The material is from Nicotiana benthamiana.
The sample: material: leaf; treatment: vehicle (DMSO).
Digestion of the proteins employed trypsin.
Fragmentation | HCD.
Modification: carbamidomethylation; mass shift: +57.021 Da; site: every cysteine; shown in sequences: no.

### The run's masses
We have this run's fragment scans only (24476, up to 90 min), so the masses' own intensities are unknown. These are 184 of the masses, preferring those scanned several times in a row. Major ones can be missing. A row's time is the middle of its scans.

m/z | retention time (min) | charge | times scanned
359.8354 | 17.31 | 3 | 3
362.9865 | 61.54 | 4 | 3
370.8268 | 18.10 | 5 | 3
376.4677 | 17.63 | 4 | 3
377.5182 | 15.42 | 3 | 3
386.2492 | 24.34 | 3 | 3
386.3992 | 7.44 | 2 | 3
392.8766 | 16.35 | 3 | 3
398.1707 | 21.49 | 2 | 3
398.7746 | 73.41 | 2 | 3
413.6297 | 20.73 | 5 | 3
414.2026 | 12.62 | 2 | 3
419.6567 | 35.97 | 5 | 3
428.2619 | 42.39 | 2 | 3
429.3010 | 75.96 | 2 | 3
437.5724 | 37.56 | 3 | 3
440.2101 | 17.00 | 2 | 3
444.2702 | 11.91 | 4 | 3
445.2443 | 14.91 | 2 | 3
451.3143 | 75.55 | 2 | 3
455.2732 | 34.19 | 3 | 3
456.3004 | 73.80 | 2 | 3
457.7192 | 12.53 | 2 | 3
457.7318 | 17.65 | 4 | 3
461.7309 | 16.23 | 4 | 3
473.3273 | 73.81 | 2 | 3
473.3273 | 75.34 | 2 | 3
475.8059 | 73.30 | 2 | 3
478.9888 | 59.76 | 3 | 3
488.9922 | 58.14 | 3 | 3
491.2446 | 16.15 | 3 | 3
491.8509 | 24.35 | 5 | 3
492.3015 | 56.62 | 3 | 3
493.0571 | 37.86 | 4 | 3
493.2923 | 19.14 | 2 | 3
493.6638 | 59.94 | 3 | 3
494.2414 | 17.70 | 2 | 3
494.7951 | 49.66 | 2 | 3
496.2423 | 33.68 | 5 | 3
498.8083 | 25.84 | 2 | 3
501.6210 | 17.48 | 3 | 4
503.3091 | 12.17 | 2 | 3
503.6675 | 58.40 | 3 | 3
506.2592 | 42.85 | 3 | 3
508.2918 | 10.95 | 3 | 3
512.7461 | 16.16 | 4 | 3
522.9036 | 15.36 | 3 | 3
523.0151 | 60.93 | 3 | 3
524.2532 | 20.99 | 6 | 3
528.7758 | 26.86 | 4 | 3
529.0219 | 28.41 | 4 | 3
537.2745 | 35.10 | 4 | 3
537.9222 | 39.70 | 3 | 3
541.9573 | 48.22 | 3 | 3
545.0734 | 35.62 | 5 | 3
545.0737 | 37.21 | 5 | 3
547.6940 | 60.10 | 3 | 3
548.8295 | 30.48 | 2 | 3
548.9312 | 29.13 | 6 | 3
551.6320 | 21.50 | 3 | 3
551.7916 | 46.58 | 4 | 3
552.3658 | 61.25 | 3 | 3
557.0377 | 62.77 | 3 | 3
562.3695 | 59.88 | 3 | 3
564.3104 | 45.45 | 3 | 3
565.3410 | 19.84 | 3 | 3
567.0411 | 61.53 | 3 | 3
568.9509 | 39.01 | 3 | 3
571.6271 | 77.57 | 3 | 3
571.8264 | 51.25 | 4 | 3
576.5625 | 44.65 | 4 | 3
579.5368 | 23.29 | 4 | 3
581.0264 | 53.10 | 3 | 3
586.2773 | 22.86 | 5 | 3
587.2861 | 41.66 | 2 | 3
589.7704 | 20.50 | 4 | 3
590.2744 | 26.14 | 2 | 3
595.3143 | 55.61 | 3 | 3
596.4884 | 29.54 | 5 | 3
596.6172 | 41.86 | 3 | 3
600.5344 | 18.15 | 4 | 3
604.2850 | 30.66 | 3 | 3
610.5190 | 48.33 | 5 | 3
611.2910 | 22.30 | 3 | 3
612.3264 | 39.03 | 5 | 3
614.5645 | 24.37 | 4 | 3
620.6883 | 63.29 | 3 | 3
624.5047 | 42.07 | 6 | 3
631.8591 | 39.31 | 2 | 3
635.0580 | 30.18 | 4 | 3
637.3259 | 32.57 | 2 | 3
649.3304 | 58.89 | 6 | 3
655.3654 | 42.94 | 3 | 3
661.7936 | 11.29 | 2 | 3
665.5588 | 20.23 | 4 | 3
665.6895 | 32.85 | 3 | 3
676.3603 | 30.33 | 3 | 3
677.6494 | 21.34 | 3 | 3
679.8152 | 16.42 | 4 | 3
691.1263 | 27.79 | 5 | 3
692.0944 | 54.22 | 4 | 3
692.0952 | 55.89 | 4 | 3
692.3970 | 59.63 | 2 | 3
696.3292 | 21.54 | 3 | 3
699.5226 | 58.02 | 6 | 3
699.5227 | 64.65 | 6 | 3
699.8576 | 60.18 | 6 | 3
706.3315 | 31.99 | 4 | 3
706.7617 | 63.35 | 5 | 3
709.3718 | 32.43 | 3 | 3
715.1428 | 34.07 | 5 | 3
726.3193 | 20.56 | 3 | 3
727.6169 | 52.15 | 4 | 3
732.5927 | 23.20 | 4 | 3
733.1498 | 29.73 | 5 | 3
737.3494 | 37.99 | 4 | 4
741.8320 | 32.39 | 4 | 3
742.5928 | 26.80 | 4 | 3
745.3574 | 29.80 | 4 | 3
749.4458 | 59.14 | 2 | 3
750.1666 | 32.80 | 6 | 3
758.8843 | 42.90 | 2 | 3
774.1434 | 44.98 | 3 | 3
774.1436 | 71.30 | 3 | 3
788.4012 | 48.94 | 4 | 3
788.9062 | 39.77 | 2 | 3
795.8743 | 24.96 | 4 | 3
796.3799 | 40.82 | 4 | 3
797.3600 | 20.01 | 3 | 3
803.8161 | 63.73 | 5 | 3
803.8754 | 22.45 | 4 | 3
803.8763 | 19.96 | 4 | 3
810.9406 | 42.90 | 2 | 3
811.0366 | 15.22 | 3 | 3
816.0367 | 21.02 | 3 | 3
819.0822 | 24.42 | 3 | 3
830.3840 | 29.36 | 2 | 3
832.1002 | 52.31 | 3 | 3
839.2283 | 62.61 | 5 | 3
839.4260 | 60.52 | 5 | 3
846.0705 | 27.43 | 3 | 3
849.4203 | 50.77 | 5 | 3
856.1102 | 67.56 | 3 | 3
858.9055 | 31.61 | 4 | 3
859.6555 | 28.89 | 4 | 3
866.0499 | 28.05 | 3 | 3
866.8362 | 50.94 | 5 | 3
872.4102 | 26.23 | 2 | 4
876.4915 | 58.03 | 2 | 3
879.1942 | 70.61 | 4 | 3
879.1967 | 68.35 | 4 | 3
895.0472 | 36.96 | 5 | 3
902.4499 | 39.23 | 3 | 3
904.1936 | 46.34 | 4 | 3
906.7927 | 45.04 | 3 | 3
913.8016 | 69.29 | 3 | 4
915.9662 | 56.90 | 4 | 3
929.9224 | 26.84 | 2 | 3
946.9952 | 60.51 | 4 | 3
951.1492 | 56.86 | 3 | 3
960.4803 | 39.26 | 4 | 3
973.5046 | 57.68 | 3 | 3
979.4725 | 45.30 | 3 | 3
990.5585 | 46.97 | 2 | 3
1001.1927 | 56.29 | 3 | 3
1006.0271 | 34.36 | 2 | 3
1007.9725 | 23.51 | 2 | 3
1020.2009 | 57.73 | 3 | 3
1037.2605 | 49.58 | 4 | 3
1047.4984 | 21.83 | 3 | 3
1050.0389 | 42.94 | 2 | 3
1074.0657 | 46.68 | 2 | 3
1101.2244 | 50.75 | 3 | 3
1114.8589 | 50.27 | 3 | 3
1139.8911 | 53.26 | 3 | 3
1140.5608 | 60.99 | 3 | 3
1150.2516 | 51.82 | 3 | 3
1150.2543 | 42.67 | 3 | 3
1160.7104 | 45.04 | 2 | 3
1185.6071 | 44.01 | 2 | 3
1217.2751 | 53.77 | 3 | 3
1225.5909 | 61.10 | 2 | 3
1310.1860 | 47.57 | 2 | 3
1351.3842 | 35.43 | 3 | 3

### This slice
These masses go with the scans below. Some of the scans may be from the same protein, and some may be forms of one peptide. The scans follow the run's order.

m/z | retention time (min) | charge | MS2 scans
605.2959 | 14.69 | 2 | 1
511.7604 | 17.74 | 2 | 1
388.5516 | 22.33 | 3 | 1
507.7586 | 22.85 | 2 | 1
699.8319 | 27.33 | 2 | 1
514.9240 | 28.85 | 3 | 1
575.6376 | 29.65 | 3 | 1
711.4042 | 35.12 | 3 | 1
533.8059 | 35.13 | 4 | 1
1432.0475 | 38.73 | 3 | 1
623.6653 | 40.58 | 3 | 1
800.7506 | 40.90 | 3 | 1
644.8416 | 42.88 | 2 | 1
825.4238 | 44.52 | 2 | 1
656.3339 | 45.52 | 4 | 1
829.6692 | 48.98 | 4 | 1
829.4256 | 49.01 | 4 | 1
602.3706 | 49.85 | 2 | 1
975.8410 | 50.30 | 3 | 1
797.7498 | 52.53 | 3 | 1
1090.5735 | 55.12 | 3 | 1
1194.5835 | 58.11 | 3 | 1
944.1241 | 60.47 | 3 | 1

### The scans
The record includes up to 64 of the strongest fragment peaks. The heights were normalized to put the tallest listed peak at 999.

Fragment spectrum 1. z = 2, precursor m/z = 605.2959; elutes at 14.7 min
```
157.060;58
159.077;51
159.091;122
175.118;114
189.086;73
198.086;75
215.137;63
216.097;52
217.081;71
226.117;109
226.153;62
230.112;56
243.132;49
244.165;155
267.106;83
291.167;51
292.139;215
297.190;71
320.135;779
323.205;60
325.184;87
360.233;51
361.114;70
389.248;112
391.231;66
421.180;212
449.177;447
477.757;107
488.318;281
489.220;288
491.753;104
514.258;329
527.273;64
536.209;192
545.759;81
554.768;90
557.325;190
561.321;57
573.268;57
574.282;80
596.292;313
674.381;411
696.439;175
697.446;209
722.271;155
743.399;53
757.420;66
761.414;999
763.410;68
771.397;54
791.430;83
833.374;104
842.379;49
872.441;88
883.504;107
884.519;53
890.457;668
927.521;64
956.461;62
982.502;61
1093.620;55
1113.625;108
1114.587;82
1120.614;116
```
Possible sequences: {"(-17.03)-QAHESGEVRLT": "almost certain, 99%"}
Source protein: non-specific serine/threonine protein kinase (LOC104225891, A0A1U7WN32, Nicotiana sylvestris)
Matched peaks: {"int. ES-CO": 189.086, "y2-H2O": 215.137, "int. ES": 217.081, "int. HE": 267.106, "a3": 292.139, "b3": 320.135, "y3": 389.248, "a4": 421.180, "b4": 449.177, "y4": 488.318, "b9++": 489.220, "y9++": 514.258, "b5": 536.209, "p-H2O++": 596.292, "y6": 674.381, "b7": 722.271, "y7-H2O": 743.399, "y7": 761.414, "y8-H2O": 872.441, "y8": 890.457}

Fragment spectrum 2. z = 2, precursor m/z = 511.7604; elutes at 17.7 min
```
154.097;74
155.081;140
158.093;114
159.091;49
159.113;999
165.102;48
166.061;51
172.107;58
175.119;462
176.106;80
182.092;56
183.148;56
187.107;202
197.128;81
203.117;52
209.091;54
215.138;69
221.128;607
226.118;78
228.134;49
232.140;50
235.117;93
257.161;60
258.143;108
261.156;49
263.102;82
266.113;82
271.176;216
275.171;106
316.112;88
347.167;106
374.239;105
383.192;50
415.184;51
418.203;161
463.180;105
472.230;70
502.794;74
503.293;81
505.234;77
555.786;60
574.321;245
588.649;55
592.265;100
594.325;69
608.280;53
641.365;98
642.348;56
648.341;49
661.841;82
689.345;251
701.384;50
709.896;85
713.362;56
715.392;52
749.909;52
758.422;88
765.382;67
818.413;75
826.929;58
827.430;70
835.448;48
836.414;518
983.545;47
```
Possible sequences: {"SVFDAEVQK": "almost certain, 98%"}
Source protein: DNA-directed RNA polymerase subunit (LOC104226138, A0A1U7WNT2, Nicotiana sylvestris)
Matched peaks: {"a2": 159.113, "b2": 187.107, "y2-H2O": 257.161, "y2-NH3": 258.143, "y2": 275.171, "int. DAE": 316.112, "y3": 374.239, "int. DAEV": 415.184, "int. FDAE": 463.180, "y5": 574.321, "y6": 689.345, "y7": 836.414}

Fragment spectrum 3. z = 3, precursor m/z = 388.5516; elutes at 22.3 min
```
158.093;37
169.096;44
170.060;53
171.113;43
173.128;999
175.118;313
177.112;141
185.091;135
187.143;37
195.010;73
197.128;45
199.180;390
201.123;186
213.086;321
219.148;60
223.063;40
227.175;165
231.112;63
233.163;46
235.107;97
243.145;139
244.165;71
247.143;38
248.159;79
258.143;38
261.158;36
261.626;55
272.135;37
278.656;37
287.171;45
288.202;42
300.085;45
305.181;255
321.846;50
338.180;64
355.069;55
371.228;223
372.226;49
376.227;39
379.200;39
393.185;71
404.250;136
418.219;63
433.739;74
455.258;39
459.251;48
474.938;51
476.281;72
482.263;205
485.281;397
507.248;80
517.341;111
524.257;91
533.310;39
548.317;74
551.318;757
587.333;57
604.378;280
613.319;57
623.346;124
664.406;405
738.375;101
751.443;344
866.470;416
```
Possible sequences: {"SLPDFSTLRK": "almost certain, 98%"}
Source protein: Tudor domain-containing protein 3 (LOC104223054, A0A1U7WEP6, Nicotiana sylvestris)
Matched peaks: {"a2": 173.128, "b2": 201.123, "y8+++": 321.846, "y6++": 376.227, "y7++": 433.739, "y8++": 482.263, "y4": 517.341, "y5": 604.378, "y6": 751.443, "y7": 866.470}

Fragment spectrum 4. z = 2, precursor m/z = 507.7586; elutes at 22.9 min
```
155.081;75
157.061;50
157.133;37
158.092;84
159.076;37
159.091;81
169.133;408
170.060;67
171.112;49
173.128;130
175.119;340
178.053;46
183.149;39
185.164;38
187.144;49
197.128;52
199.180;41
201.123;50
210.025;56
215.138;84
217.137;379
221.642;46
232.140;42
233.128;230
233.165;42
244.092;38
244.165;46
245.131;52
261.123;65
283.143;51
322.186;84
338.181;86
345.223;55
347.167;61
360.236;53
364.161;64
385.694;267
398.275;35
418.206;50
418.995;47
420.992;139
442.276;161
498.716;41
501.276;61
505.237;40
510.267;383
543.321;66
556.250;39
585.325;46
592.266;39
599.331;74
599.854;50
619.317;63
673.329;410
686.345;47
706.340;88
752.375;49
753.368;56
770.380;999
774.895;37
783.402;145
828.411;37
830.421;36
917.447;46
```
Possible sequences: {"IMPYSTFR": "almost certain, 98%"}
Source protein: DNA-directed RNA polymerase subunit (LOC104226138, A0A1U7WNT2, Nicotiana sylvestris)
Matched peaks: {"y1-NH3": 158.092, "y1": 175.119, "a2": 217.137, "int. PY-CO": 233.128, "b2": 245.131, "int. PY": 261.123, "y2": 322.186, "y6++": 385.694, "y4": 510.267, "y5": 673.329, "y6-H2O": 752.375, "y6": 770.380}

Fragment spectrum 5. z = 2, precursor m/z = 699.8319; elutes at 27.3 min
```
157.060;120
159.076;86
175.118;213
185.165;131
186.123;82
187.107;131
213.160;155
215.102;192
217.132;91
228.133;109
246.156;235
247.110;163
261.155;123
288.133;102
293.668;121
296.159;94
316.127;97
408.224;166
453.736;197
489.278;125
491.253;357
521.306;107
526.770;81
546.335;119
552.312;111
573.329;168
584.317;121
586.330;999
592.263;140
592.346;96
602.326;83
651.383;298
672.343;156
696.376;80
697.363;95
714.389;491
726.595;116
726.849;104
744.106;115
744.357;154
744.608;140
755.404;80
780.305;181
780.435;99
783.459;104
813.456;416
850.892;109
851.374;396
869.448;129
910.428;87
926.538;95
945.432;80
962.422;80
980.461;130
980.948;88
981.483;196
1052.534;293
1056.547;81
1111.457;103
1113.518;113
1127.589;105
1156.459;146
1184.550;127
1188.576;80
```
Possible sequences: {"VDADENYALFGGK": "highly likely, 90%"}
Source protein: WD repeat-containing protein 74-like (LOC104226023, A0A1U7WNG5, Nicotiana sylvestris)
Matched peaks: {"y2-H2O": 186.123, "a2": 187.107, "b2": 215.102, "y3": 261.155, "y4": 408.224, "y5": 521.306, "y6": 592.346, "y7": 755.404, "y8": 869.448, "y10": 1113.518, "y11": 1184.550}

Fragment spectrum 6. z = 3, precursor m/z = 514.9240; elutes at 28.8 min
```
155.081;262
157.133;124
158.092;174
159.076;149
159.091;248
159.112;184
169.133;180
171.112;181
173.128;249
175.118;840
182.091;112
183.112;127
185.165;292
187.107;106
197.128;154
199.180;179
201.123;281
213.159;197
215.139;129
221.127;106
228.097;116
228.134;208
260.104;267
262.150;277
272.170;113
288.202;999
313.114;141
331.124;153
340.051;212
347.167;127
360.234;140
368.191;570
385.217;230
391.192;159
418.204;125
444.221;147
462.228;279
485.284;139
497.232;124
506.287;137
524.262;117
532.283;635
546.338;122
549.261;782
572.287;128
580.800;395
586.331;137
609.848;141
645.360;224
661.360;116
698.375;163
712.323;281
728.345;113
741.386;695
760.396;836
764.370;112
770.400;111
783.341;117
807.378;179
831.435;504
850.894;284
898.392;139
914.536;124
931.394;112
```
Possible sequences: {"RLDFIDAYSAESR": "almost certain, 99%"}
Source protein: ABC transporter F family member 3 (LOC104211385, A0A1U7V8Z0, Nicotiana sylvestris)
Matched peaks: {"y1-NH3": 158.092, "y1": 175.118, "y2": 262.150, "b3-NH3": 368.191, "b3": 385.217, "y3": 391.192, "y4-H2O": 444.221, "y4": 462.228, "y9-H2O++": 497.232, "b4": 532.283, "y5": 549.261, "y6": 712.323, "b6": 760.396, "b7": 831.435, "y8": 898.392}

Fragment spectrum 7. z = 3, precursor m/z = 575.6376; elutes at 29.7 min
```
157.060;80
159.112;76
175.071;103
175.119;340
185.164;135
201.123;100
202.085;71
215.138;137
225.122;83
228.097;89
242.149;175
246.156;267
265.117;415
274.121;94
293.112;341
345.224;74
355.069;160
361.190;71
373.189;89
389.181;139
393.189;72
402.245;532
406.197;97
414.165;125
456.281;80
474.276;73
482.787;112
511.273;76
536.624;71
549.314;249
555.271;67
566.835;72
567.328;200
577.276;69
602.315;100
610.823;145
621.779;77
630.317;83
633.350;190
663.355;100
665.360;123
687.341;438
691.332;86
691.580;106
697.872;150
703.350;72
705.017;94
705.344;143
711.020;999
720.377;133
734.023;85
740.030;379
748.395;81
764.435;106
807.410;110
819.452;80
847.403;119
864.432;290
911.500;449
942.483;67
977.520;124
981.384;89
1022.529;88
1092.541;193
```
Possible sequences: {"YELVKDIGSGNFGVAR": "almost certain, 99%"}
Source protein: non-specific serine/threonine protein kinase (LOC104225891, A0A1U7WN32, Nicotiana sylvestris)
Matched peaks: {"y1": 175.119, "y2": 246.156, "a2": 265.117, "b2": 293.112, "y3": 345.224, "y4": 402.245, "b3": 406.197, "int. LVKD": 456.281, "y5": 549.314, "y12++": 610.823, "y6": 663.355, "y7-NH3": 703.350, "y7": 720.377, "y8": 807.410, "y9-NH3": 847.403, "y9": 864.432, "y10": 977.520, "y11": 1092.541}

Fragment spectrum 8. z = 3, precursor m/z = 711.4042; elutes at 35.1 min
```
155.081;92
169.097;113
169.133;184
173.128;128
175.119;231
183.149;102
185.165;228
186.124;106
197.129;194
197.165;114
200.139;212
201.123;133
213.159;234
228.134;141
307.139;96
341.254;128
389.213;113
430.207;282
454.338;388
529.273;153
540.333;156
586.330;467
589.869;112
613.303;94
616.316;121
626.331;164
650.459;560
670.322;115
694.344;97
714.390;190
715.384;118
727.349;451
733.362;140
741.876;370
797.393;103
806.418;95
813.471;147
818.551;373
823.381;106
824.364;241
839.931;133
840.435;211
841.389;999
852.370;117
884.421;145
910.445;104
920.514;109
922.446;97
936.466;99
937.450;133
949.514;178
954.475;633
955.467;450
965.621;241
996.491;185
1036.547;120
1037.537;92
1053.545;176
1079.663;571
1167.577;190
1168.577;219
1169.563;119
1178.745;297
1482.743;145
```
Possible sequences: {"KLVLPVPAFNVINGGSHAGNK": "almost certain, 99%"}
Source protein: phosphopyruvate hydratase (LOC104215959, A0A1U7VQN7, Nicotiana sylvestris)
Matched peaks: {"int. PA": 169.097, "int. PV-CO": 169.133, "int. LV-CO": 185.165, "int. PV": 197.129, "int. IN-CO": 200.139, "int. LV": 213.159, "int. IN": 228.134, "b3": 341.254, "y4": 389.213, "int. PAFN": 430.207, "b4": 454.338, "int. PAFNV": 529.273, "b10++": 540.333, "b11++": 589.869, "y6": 613.303, "int. PVPAFN": 626.331, "b6": 650.459, "y7": 670.322, "y8": 727.349, "y15-NH3++": 733.362, "y15++": 741.876, "b8": 818.551, "y9-H2O": 823.381, "y9-NH3": 824.364, "y17++": 839.931, "y17++ iso1": 840.435, "y9": 841.389, "y10-H2O": 936.466, "y10-NH3": 937.450, "y10": 954.475, "b9": 965.621, "y11": 1053.545, "b10": 1079.663, "y12": 1167.577, "y12 iso1": 1168.577, "b11": 1178.745, "y15": 1482.743}

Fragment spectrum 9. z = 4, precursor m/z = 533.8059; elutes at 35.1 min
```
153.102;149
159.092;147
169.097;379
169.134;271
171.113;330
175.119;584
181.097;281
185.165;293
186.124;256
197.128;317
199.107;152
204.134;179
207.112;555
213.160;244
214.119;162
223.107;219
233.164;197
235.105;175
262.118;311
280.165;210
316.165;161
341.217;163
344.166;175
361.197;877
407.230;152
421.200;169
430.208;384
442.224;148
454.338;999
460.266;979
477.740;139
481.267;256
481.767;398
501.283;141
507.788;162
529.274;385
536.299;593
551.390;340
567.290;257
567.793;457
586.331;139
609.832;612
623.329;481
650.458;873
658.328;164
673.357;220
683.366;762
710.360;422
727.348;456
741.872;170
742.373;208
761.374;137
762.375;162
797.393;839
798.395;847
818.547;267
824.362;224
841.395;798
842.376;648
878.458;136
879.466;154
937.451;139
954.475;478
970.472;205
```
The same neutral mass as scan 8, in a different charge state and at about the same time. Recurring here: that scan's b4, b6, b8, y8, y9, y10 and y15++.
Possible sequences: {"KLVLPVPAFNVINGGSHAGNK": "highly likely, 90%"}
Source protein: phosphopyruvate hydratase (LOC104215959, A0A1U7VQN7, Nicotiana sylvestris)
Matched peaks: {"int. PAF": 316.165, "y9++": 421.200, "int. PAFN": 430.208, "b4": 454.338, "y10++": 477.740, "int. PAFNV": 529.274, "b5": 551.390, "b6": 650.458, "y8": 727.348, "y15++": 741.872, "y15++ iso1": 742.373, "b8": 818.547, "y9-NH3": 824.362, "y9": 841.395, "y10-NH3": 937.451, "y10": 954.475}

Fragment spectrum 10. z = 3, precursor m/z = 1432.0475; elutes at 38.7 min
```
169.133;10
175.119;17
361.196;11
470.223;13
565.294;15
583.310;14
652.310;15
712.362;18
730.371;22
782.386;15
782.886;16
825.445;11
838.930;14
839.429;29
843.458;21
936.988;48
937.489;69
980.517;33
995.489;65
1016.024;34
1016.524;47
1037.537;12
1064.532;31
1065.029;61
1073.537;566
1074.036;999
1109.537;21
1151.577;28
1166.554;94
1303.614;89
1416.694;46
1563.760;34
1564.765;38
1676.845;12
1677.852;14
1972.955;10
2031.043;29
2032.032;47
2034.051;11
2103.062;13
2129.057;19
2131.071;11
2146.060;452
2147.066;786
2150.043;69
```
Possible sequences: unknown

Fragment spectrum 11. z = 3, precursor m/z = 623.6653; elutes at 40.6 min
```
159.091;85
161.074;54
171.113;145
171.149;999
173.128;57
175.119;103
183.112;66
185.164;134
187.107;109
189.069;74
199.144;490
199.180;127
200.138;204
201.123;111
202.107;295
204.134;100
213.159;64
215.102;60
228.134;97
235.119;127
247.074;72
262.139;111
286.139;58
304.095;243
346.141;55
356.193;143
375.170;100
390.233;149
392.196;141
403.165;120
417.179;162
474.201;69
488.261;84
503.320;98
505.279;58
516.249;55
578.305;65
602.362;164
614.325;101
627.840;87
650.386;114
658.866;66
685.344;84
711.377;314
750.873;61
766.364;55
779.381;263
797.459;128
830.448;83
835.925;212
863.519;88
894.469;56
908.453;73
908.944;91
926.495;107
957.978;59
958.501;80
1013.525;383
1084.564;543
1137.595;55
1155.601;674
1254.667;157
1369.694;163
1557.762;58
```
Possible sequences: {"VVIGMDVAASEFFLKDK": "almost certain, 99%"}
Source protein: a variant or close relative of phosphopyruvate hydratase (LOC104215959, A0A1U7VQN7, Nicotiana sylvestris)
Matched peaks: {"int. GM-CO": 161.074, "int. IG": 171.113, "a2": 171.149, "int. VI-CO": 185.164, "y3-NH3++": 187.107, "int. GM": 189.069, "b2": 199.144, "int. VI": 213.159, "int. DV": 215.102, "int. MD": 247.074, "y2": 262.139, "int. DVA": 286.139, "int. GMD": 304.095, "int. MDV": 346.141, "y3": 390.233, "int. GMDV": 403.165, "int. IGMD": 417.179, "y4": 503.320, "y10++": 578.305, "y11++": 627.840, "y5": 650.386, "y12++": 685.344, "y13++": 750.873, "y14++": 779.381, "y6": 797.459, "y15++": 835.925, "y7": 926.495, "y8": 1013.525, "y9": 1084.564, "y10-H2O": 1137.595, "y10": 1155.601, "y11": 1254.667, "y12": 1369.694, "y14": 1557.762}

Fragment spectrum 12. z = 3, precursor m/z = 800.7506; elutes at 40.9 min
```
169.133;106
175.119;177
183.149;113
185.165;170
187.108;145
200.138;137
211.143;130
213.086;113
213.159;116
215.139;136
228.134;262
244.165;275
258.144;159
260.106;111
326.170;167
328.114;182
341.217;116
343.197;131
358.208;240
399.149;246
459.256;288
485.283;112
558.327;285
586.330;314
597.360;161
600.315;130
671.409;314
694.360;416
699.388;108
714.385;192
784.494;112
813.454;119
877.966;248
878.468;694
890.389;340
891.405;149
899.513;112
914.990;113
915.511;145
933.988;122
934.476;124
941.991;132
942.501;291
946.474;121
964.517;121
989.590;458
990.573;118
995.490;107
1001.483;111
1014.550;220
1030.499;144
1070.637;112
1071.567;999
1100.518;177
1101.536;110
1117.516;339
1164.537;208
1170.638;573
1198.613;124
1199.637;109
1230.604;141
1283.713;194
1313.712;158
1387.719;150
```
Possible sequences: {"LTTEMGEQVQIVGDDLLVTNPK": "almost certain, 99%"}
Source protein: phosphopyruvate hydratase (LOC104215959, A0A1U7VQN7, Nicotiana sylvestris)
Matched peaks: {"b2": 215.139, "y2": 244.165, "int. VQI": 341.217, "y3": 358.208, "y4": 459.256, "y5": 558.327, "y6": 671.409, "y7": 784.494, "b8": 890.389, "y8": 899.513, "y9": 1014.550, "y10": 1071.567, "b10": 1117.516, "y11": 1170.638, "b11": 1230.604, "y12": 1283.713}

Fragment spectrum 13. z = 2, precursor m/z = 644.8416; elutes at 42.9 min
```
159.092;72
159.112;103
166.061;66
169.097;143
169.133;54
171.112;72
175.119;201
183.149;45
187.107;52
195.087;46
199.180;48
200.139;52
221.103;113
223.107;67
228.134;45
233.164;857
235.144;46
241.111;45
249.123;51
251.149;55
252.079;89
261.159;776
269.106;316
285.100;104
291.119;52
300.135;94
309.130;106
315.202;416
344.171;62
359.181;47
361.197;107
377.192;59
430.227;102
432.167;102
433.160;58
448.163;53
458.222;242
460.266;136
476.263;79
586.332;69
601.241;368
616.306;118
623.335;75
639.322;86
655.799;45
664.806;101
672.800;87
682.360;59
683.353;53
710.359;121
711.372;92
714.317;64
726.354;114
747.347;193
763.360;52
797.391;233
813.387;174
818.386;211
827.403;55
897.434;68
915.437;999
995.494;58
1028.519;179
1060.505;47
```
Possible sequences: {"FLLPAMWDPAK": "almost certain, 99%"}
Source protein: Protein EXORDIUM-like 2 (LOC104213159, A0A1U7V7E4, Nicotiana sylvestris)
Matched peaks: {"imm W": 159.092, "int. PA": 169.097, "y2-H2O": 200.139, "a2": 233.164, "b2": 261.159, "int. PAM": 300.135, "y3": 315.202, "y4": 430.227, "y8++": 458.222, "int. PAMWD": 601.241, "y5": 616.306, "y6": 747.347, "y7": 818.386, "y8-H2O": 897.434, "y8": 915.437, "y9": 1028.519}

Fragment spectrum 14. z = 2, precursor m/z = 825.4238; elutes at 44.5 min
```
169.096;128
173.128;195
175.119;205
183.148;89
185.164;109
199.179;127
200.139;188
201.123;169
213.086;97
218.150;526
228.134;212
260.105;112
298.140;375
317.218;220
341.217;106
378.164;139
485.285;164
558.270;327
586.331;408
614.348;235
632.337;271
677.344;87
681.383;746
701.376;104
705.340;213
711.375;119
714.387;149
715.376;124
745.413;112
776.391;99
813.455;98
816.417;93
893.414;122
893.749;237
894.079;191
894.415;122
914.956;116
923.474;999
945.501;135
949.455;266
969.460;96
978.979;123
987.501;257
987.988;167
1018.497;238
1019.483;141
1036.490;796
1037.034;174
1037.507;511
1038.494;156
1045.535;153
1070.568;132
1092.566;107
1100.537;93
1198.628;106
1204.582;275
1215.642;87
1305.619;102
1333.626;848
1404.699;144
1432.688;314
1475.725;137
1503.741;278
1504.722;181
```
Possible sequences: {"(+42.01)-MDLRFPFSPAEVAK": "almost certain, 99%"}
Source protein: DNA-directed RNA polymerase subunit (LOC104226138, A0A1U7WNT2, Nicotiana sylvestris)
Matched peaks: {"int. PA": 169.096, "y2-H2O": 200.139, "y2-NH3": 201.123, "y2": 218.150, "int. PAE": 298.140, "y3": 317.218, "b4": 558.270, "y6": 614.348, "a5": 677.344, "y12++": 681.383, "y7": 701.376, "b5": 705.340, "p-H2O++": 816.417, "y9": 945.501, "b7": 949.455, "b8": 1036.490, "y10": 1092.566, "b10": 1204.582, "b11": 1333.626, "a12": 1404.699, "b12": 1432.688, "a13": 1475.725, "b13": 1503.741}

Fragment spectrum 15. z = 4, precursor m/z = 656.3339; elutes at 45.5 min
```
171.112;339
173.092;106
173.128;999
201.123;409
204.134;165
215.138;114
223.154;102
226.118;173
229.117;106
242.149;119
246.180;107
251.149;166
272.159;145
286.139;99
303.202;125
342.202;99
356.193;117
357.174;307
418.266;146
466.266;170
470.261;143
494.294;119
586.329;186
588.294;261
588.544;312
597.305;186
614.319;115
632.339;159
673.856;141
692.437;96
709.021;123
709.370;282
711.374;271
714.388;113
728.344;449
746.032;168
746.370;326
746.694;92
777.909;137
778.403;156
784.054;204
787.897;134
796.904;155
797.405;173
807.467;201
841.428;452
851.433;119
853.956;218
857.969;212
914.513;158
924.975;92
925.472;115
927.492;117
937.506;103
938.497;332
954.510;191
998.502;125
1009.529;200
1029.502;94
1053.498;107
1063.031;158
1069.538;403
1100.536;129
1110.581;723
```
Possible sequences: {"GLTPQEFFFHAMGGREGLIDTAVK picked at isotope +1": "highly likely, 85%"}
Source protein: DNA-directed RNA polymerase subunit (LOC104226138, A0A1U7WNT2, Nicotiana sylvestris)
Matched peaks: {"b2": 171.112, "y4-NH3++": 201.123, "y2": 246.180, "b3": 272.159, "y4": 418.266, "y21++++": 588.294, "y21++++ iso1": 588.544, "y13++": 673.856, "y19+++": 709.021, "y14++": 709.370, "y15++": 777.909, "y21+++": 784.054, "y16++": 851.433, "y17++": 924.975, "y17++ iso1": 925.472, "y18++": 998.502, "y19++": 1063.031}

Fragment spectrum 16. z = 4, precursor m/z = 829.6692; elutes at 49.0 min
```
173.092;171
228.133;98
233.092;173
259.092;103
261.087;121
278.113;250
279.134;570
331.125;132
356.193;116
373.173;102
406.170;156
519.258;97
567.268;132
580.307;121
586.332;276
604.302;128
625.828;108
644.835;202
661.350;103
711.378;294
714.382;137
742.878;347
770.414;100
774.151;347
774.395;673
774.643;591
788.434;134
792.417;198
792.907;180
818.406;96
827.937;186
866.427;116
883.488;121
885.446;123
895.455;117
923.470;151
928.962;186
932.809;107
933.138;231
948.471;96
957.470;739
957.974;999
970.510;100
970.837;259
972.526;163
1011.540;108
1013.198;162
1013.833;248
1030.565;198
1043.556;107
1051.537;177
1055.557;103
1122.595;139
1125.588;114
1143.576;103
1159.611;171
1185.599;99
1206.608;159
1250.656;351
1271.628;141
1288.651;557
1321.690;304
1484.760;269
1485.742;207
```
Possible sequences: {"YNQLLRIEEELGSDAVYAGASFRKPVEPY picked at isotope +1": "almost certain, 99%"}
Source protein: phosphopyruvate hydratase (LOC104215959, A0A1U7VQN7, Nicotiana sylvestris)
Matched peaks: {"int. EE": 259.092, "b2-NH3": 261.087, "b2": 278.113, "y2": 279.134, "int. GSDA": 331.125, "int. NQL": 356.193, "int. LGSD": 373.173, "b3": 406.170, "b4": 519.258, "b9++": 580.307, "y5": 604.302, "y11++": 625.828, "b10++": 644.835, "y12++": 661.350, "y6-H2O": 714.382, "y13++": 742.878, "b6": 788.434, "y14++": 792.417, "y15++": 827.937, "b15++": 866.427, "y16++": 885.446, "y17++": 928.962, "y25+++": 932.809, "y25+++ iso1": 933.138, "y18-H2O++": 948.471, "y18++": 957.470, "y18++ iso1": 957.974, "y26+++": 970.510, "y26+++ iso1": 970.837, "y27+++": 1013.198, "b8": 1030.565, "y9": 1122.595, "b9": 1159.611, "y11": 1250.656, "b10-NH3": 1271.628, "b10": 1288.651, "y12": 1321.690, "y13": 1484.760}

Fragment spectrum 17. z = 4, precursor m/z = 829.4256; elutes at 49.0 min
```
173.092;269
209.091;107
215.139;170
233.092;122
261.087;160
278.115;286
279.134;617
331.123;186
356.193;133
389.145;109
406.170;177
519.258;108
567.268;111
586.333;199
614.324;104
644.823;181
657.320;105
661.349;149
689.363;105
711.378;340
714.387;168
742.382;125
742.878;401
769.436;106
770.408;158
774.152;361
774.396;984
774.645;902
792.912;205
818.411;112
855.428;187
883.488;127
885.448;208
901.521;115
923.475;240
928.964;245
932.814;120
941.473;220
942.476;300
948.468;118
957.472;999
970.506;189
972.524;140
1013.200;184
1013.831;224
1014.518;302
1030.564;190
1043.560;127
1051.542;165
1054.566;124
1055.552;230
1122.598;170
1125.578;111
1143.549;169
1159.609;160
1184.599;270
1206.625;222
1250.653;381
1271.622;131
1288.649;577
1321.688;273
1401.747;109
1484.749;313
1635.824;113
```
Possible sequences: {"YNQLLRIEEELGSDAVYAGASFRKPVEPY": "almost certain, 99%"}
Source protein: phosphopyruvate hydratase (LOC104215959, A0A1U7VQN7, Nicotiana sylvestris)
Matched peaks: {"b2-NH3": 261.087, "b2": 278.115, "y2": 279.134, "int. GSDA": 331.123, "int. NQL": 356.193, "b3-NH3": 389.145, "b3": 406.170, "b4": 519.258, "b5-H2O": 614.324, "b10++": 644.823, "y12++": 661.349, "y6-H2O": 714.387, "y13++": 742.878, "y16++": 885.448, "b7": 901.521, "y17++": 928.964, "y25+++": 932.814, "y18-H2O++": 948.468, "y18++": 957.472, "y26+++": 970.506, "y27+++": 1013.200, "b8": 1030.564, "y9": 1122.598, "b9": 1159.609, "y11": 1250.653, "b10-NH3": 1271.622, "b10": 1288.649, "y12": 1321.688, "b11": 1401.747, "y13": 1484.749}

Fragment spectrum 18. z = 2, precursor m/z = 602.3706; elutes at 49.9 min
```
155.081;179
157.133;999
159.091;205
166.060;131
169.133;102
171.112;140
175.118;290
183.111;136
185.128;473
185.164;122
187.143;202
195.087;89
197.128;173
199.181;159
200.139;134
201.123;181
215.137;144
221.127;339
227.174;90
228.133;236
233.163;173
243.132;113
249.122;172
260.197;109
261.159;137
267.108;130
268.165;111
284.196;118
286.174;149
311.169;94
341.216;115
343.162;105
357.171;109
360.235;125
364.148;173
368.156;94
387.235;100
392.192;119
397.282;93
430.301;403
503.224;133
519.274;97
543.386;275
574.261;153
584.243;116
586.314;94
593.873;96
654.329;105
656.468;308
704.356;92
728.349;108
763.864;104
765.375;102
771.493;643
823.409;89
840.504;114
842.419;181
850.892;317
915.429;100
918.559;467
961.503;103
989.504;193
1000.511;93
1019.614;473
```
Possible sequences: {"ALTFDILGLIK": "almost certain, 99%"}
Source protein: WD repeat-containing protein 74-like (LOC104226023, A0A1U7WNG5, Nicotiana sylvestris)
Matched peaks: {"a2": 157.133, "b2": 185.128, "y2": 260.197, "b3-H2O": 268.165, "int. ILG": 284.196, "b3": 286.174, "int. TFD": 364.148, "int. ILGL": 397.282, "y4": 430.301, "y5": 543.386, "y6": 656.468, "y7": 771.493, "y8": 918.559, "y9": 1019.614}

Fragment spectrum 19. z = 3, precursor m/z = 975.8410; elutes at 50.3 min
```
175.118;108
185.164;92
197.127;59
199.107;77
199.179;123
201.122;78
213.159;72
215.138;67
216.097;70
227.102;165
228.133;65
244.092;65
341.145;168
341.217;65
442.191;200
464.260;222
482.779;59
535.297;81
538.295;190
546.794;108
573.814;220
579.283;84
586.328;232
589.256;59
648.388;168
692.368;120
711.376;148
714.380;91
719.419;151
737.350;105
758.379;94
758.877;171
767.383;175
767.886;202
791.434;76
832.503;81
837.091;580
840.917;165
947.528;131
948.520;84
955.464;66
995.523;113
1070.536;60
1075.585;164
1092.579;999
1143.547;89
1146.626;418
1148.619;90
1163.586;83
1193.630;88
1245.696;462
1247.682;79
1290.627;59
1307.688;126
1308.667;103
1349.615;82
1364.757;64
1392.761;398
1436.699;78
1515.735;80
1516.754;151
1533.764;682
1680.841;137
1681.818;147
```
Possible sequences: {"VLQGHIALDQAVFPENTPGFVLDAFAR": "highly likely, 90%"}
Source protein: Probable Xaa-Pro aminopeptidase P (LOC104218973, A0A1U7VZT7, Nicotiana sylvestris)
Matched peaks: {"y1": 175.118, "a2": 185.164, "int. TP": 199.107, "b2": 213.159, "int. NT": 216.097, "int. PE": 227.102, "int. DQ": 244.092, "int. PEN": 341.145, "b3": 341.217, "int. PENT": 442.191, "y4": 464.260, "b5": 535.297, "b10++": 538.295, "y10++": 546.794, "b11++": 573.814, "y5": 579.283, "b6": 648.388, "y6": 692.368, "b7": 719.419, "y14-H2O++": 758.379, "y14-NH3++": 758.877, "y14++": 767.383, "y14++ iso1": 767.886, "y7": 791.434, "b8": 832.503, "y15++": 840.917, "b9": 947.528, "y9": 995.523, "b10": 1075.585, "y10": 1092.579, "b11": 1146.626, "y11": 1193.630, "b12": 1245.696, "y12-NH3": 1290.627, "y12": 1307.688, "a13": 1364.757, "b13": 1392.761, "y13": 1436.699, "y14-H2O": 1515.735, "y14-NH3": 1516.754, "y14": 1533.764, "y15": 1680.841}

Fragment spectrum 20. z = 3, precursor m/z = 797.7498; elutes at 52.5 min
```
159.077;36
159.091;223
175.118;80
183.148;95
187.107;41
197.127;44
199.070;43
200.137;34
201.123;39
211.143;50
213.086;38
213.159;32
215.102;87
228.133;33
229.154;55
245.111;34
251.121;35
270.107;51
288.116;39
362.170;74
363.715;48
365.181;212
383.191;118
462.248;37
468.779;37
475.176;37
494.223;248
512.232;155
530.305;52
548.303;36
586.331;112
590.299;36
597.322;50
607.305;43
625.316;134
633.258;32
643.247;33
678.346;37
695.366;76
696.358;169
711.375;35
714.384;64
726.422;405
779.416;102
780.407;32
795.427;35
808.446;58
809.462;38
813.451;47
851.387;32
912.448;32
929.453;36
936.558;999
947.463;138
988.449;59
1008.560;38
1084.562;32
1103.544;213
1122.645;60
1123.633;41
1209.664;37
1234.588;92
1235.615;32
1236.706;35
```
Possible sequences: {"(-17.03)-QLGTEIAVTGDNSWPLPVNIQR": "almost certain, 99%"}
Source protein: DNA-directed RNA polymerase subunit (LOC104226138, A0A1U7WNT2, Nicotiana sylvestris)
Matched peaks: {"int. GT": 159.077, "imm W": 159.091, "y1": 175.118, "int. PL-CO": 183.148, "a2": 197.127, "int. NI-CO": 200.137, "int. VT": 201.123, "int. PL": 211.143, "int. NI": 228.133, "int. GTE-H2O": 270.107, "int. GTE": 288.116, "y6++": 363.715, "b4-H2O": 365.181, "b4": 383.191, "y8++": 468.779, "b5-H2O": 494.223, "b5": 512.232, "y4": 530.305, "a6": 597.322, "b6-H2O": 607.305, "b6": 625.316, "b7-H2O": 678.346, "b7": 696.358, "y6": 726.422, "b8": 795.427, "y8": 936.558, "y9": 1122.645, "y10": 1209.664}

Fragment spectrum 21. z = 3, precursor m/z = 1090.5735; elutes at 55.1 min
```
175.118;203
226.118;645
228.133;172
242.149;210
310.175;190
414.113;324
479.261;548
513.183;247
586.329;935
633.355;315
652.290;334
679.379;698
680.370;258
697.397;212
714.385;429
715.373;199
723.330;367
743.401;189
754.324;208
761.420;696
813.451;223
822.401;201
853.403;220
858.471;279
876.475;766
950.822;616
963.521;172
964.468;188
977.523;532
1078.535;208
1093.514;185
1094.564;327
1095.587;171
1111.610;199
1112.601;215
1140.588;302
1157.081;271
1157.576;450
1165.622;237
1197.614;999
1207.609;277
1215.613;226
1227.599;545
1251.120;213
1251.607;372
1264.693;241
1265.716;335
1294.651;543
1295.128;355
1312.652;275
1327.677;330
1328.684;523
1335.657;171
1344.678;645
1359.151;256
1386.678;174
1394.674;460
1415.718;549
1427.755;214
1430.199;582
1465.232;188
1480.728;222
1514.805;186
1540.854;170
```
Possible sequences: {"FTDVGKLPPPVLQFSEVAFGYTPENLIYK": "highly likely, 90%"}
Source protein: ABC transporter F family member 1 (LOC104236710, A0A1U7XA78, Nicotiana sylvestris)
Matched peaks: {"y2": 310.175, "y5-NH3": 633.355, "b7-H2O": 743.401, "b7": 761.420, "b8": 858.471, "y7": 876.475, "b18++": 963.521, "y8": 977.523, "y9": 1140.588, "y10": 1197.614, "y11": 1344.678, "y12": 1415.718, "y13": 1514.805}

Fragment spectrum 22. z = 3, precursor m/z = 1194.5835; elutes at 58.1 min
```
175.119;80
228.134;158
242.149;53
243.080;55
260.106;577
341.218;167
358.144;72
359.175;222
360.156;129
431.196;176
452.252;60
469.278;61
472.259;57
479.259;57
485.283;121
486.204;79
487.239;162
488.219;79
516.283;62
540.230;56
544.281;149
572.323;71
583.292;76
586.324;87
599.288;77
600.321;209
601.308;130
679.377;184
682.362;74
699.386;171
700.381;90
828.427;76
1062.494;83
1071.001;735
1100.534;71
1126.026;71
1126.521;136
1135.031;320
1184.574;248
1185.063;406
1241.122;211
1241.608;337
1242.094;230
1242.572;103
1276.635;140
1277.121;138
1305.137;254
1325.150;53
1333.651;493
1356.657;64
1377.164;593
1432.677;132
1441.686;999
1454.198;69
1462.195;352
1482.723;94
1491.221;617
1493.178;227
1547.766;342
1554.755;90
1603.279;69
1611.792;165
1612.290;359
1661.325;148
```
Possible sequences: {"LDMIAIPDFAAGAMENYGLVTYRETALLYDDK picked at isotope +2": "about even, 50%", "LDMIAIPDFAAGAMEN(+0.98)YGLVTYRETALLYDDK picked at isotope +1": "less likely, 5%"}
Source protein: Aminopeptidase (LOC107820013, A0A1S4CL94, Nicotiana tabacum), if the peptide is right
Matched peaks (first sequence): {"b3": 360.156, "a5": 516.283, "y4": 540.230, "b5": 544.281, "y26++": 1462.195}

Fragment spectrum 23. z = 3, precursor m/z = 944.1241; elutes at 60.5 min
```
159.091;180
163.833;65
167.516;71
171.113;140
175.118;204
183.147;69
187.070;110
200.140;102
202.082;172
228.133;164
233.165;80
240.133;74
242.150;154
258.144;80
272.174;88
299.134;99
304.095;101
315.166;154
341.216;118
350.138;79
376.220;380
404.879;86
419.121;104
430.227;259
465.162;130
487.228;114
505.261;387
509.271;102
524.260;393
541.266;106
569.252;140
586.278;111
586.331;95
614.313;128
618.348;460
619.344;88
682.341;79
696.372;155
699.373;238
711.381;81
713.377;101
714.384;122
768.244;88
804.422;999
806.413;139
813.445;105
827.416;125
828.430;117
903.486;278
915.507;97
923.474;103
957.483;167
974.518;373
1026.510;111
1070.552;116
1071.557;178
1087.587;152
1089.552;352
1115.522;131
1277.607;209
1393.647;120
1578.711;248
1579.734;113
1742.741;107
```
Possible sequences: {"NSLGDVIQFLYGEDGMDAVWIETQK picked at isotope +2": "almost certain, 99%"}
Source protein: DNA-directed RNA polymerase subunit (LOC104226138, A0A1U7WNT2, Nicotiana sylvestris)
Matched peaks: {"imm W": 159.091, "int. LG": 171.113, "int. GE": 187.070, "b2": 202.082, "int. IQ": 242.150, "y2-NH3": 258.144, "int. DGM": 304.095, "b3": 315.166, "int. VIQ": 341.216, "y3": 376.220, "int. DGMD": 419.121, "int. YGED": 465.162, "y4": 505.261, "b6-NH3": 569.252, "b6": 586.278, "y5": 618.348, "b7-NH3": 682.341, "b7": 699.373, "y6": 804.422, "b8": 827.416, "y7": 903.486, "b9-NH3": 957.483, "y8": 974.518, "b10-NH3": 1070.552, "y9-H2O": 1071.557, "b10": 1087.587, "y9": 1089.552, "y11": 1277.607, "y14": 1578.711}

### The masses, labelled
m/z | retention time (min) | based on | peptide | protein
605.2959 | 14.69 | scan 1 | (-17.03)-QAHESGEVRLT | non-specific serine/threonine protein kinase (A0A1U7WN32)
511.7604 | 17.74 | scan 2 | SVFDAEVQK | DNA-directed RNA polymerase subunit (A0A1U7WNT2)
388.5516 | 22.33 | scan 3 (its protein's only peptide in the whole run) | SLPDFSTLRK | Tudor domain-containing protein 3 (A0A1U7WEP6) (rests on one peptide)
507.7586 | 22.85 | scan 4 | IMPYSTFR | DNA-directed RNA polymerase subunit (A0A1U7WNT2)
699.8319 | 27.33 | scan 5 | VDADENYALFGGK | WD repeat-containing protein 74-like (A0A1U7WNG5)
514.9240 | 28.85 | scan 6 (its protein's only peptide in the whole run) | RLDFIDAYSAESR | ABC transporter F family member 3 (A0A1U7V8Z0) (rests on one peptide)
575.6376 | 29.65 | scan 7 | YELVKDIGSGNFGVAR | non-specific serine/threonine protein kinase (A0A1U7WN32)
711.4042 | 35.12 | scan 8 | KLVLPVPAFNVINGGSHAGNK | phosphopyruvate hydratase (A0A1U7VQN7)
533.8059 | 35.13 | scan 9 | KLVLPVPAFNVINGGSHAGNK | phosphopyruvate hydratase (A0A1U7VQN7)
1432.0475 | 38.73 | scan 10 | unassigned | -
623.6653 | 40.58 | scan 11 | VVIGMDVAASEFFLKDK | a variant or close relative of phosphopyruvate hydratase (A0A1U7VQN7)
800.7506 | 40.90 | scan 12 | LTTEMGEQVQIVGDDLLVTNPK | phosphopyruvate hydratase (A0A1U7VQN7)
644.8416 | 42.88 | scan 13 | FLLPAMWDPAK | Protein EXORDIUM-like 2 (A0A1U7V7E4)
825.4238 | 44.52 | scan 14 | (+42.01)-MDLRFPFSPAEVAK | DNA-directed RNA polymerase subunit (A0A1U7WNT2)
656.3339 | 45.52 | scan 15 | GLTPQEFFFHAMGGREGLIDTAVK picked at isotope +1 | DNA-directed RNA polymerase subunit (A0A1U7WNT2)
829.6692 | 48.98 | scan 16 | YNQLLRIEEELGSDAVYAGASFRKPVEPY picked at isotope +1 | phosphopyruvate hydratase (A0A1U7VQN7)
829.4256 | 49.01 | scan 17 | YNQLLRIEEELGSDAVYAGASFRKPVEPY | phosphopyruvate hydratase (A0A1U7VQN7)
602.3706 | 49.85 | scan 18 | ALTFDILGLIK | WD repeat-containing protein 74-like (A0A1U7WNG5)
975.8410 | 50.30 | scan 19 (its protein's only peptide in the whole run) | VLQGHIALDQAVFPENTPGFVLDAFAR | Probable Xaa-Pro aminopeptidase P (A0A1U7VZT7) (rests on one peptide)
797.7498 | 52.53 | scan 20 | (-17.03)-QLGTEIAVTGDNSWPLPVNIQR | DNA-directed RNA polymerase subunit (A0A1U7WNT2)
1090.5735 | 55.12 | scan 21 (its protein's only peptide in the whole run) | FTDVGKLPPPVLQFSEVAFGYTPENLIYK | ABC transporter F family member 1 (A0A1U7XA78) (rests on one peptide)
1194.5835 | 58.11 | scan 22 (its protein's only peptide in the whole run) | LDMIAIPDFAAGAMENYGLVTYRETALLYDDK picked at isotope +2 (uncertain) | Aminopeptidase (A0A1S4CL94), if the peptide is right (rests on one peptide)
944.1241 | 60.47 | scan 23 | NSLGDVIQFLYGEDGMDAVWIETQK picked at isotope +2 | DNA-directed RNA polymerase subunit (A0A1U7WNT2)

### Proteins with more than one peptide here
- Scans 1 and 7: 2 peptides of non-specific serine/threonine protein kinase (LOC104225891, A0A1U7WN32, Nicotiana sylvestris). These scans cover residues 4-19 and 346-356 of its 356 residues.
- Scans 2, 4, 14, 15, 20 and 23: 6 peptides of DNA-directed RNA polymerase subunit (LOC104226138, A0A1U7WNT2, Nicotiana sylvestris). These scans cover residues 1-14, 475-482, 825-848, 876-900, 945-953 and 960-981 of its 1846 residues.
- Scans 5 and 18: 2 peptides of WD repeat-containing protein 74-like (LOC104226023, A0A1U7WNG5, Nicotiana sylvestris). These scans cover residues 17-27 and 171-183 of its 416 residues.
- Scans 8, 9, 11, 12, 16 and 17: 4 peptides of phosphopyruvate hydratase (LOC104215959, A0A1U7VQN7, Nicotiana sylvestris) or of its close relatives.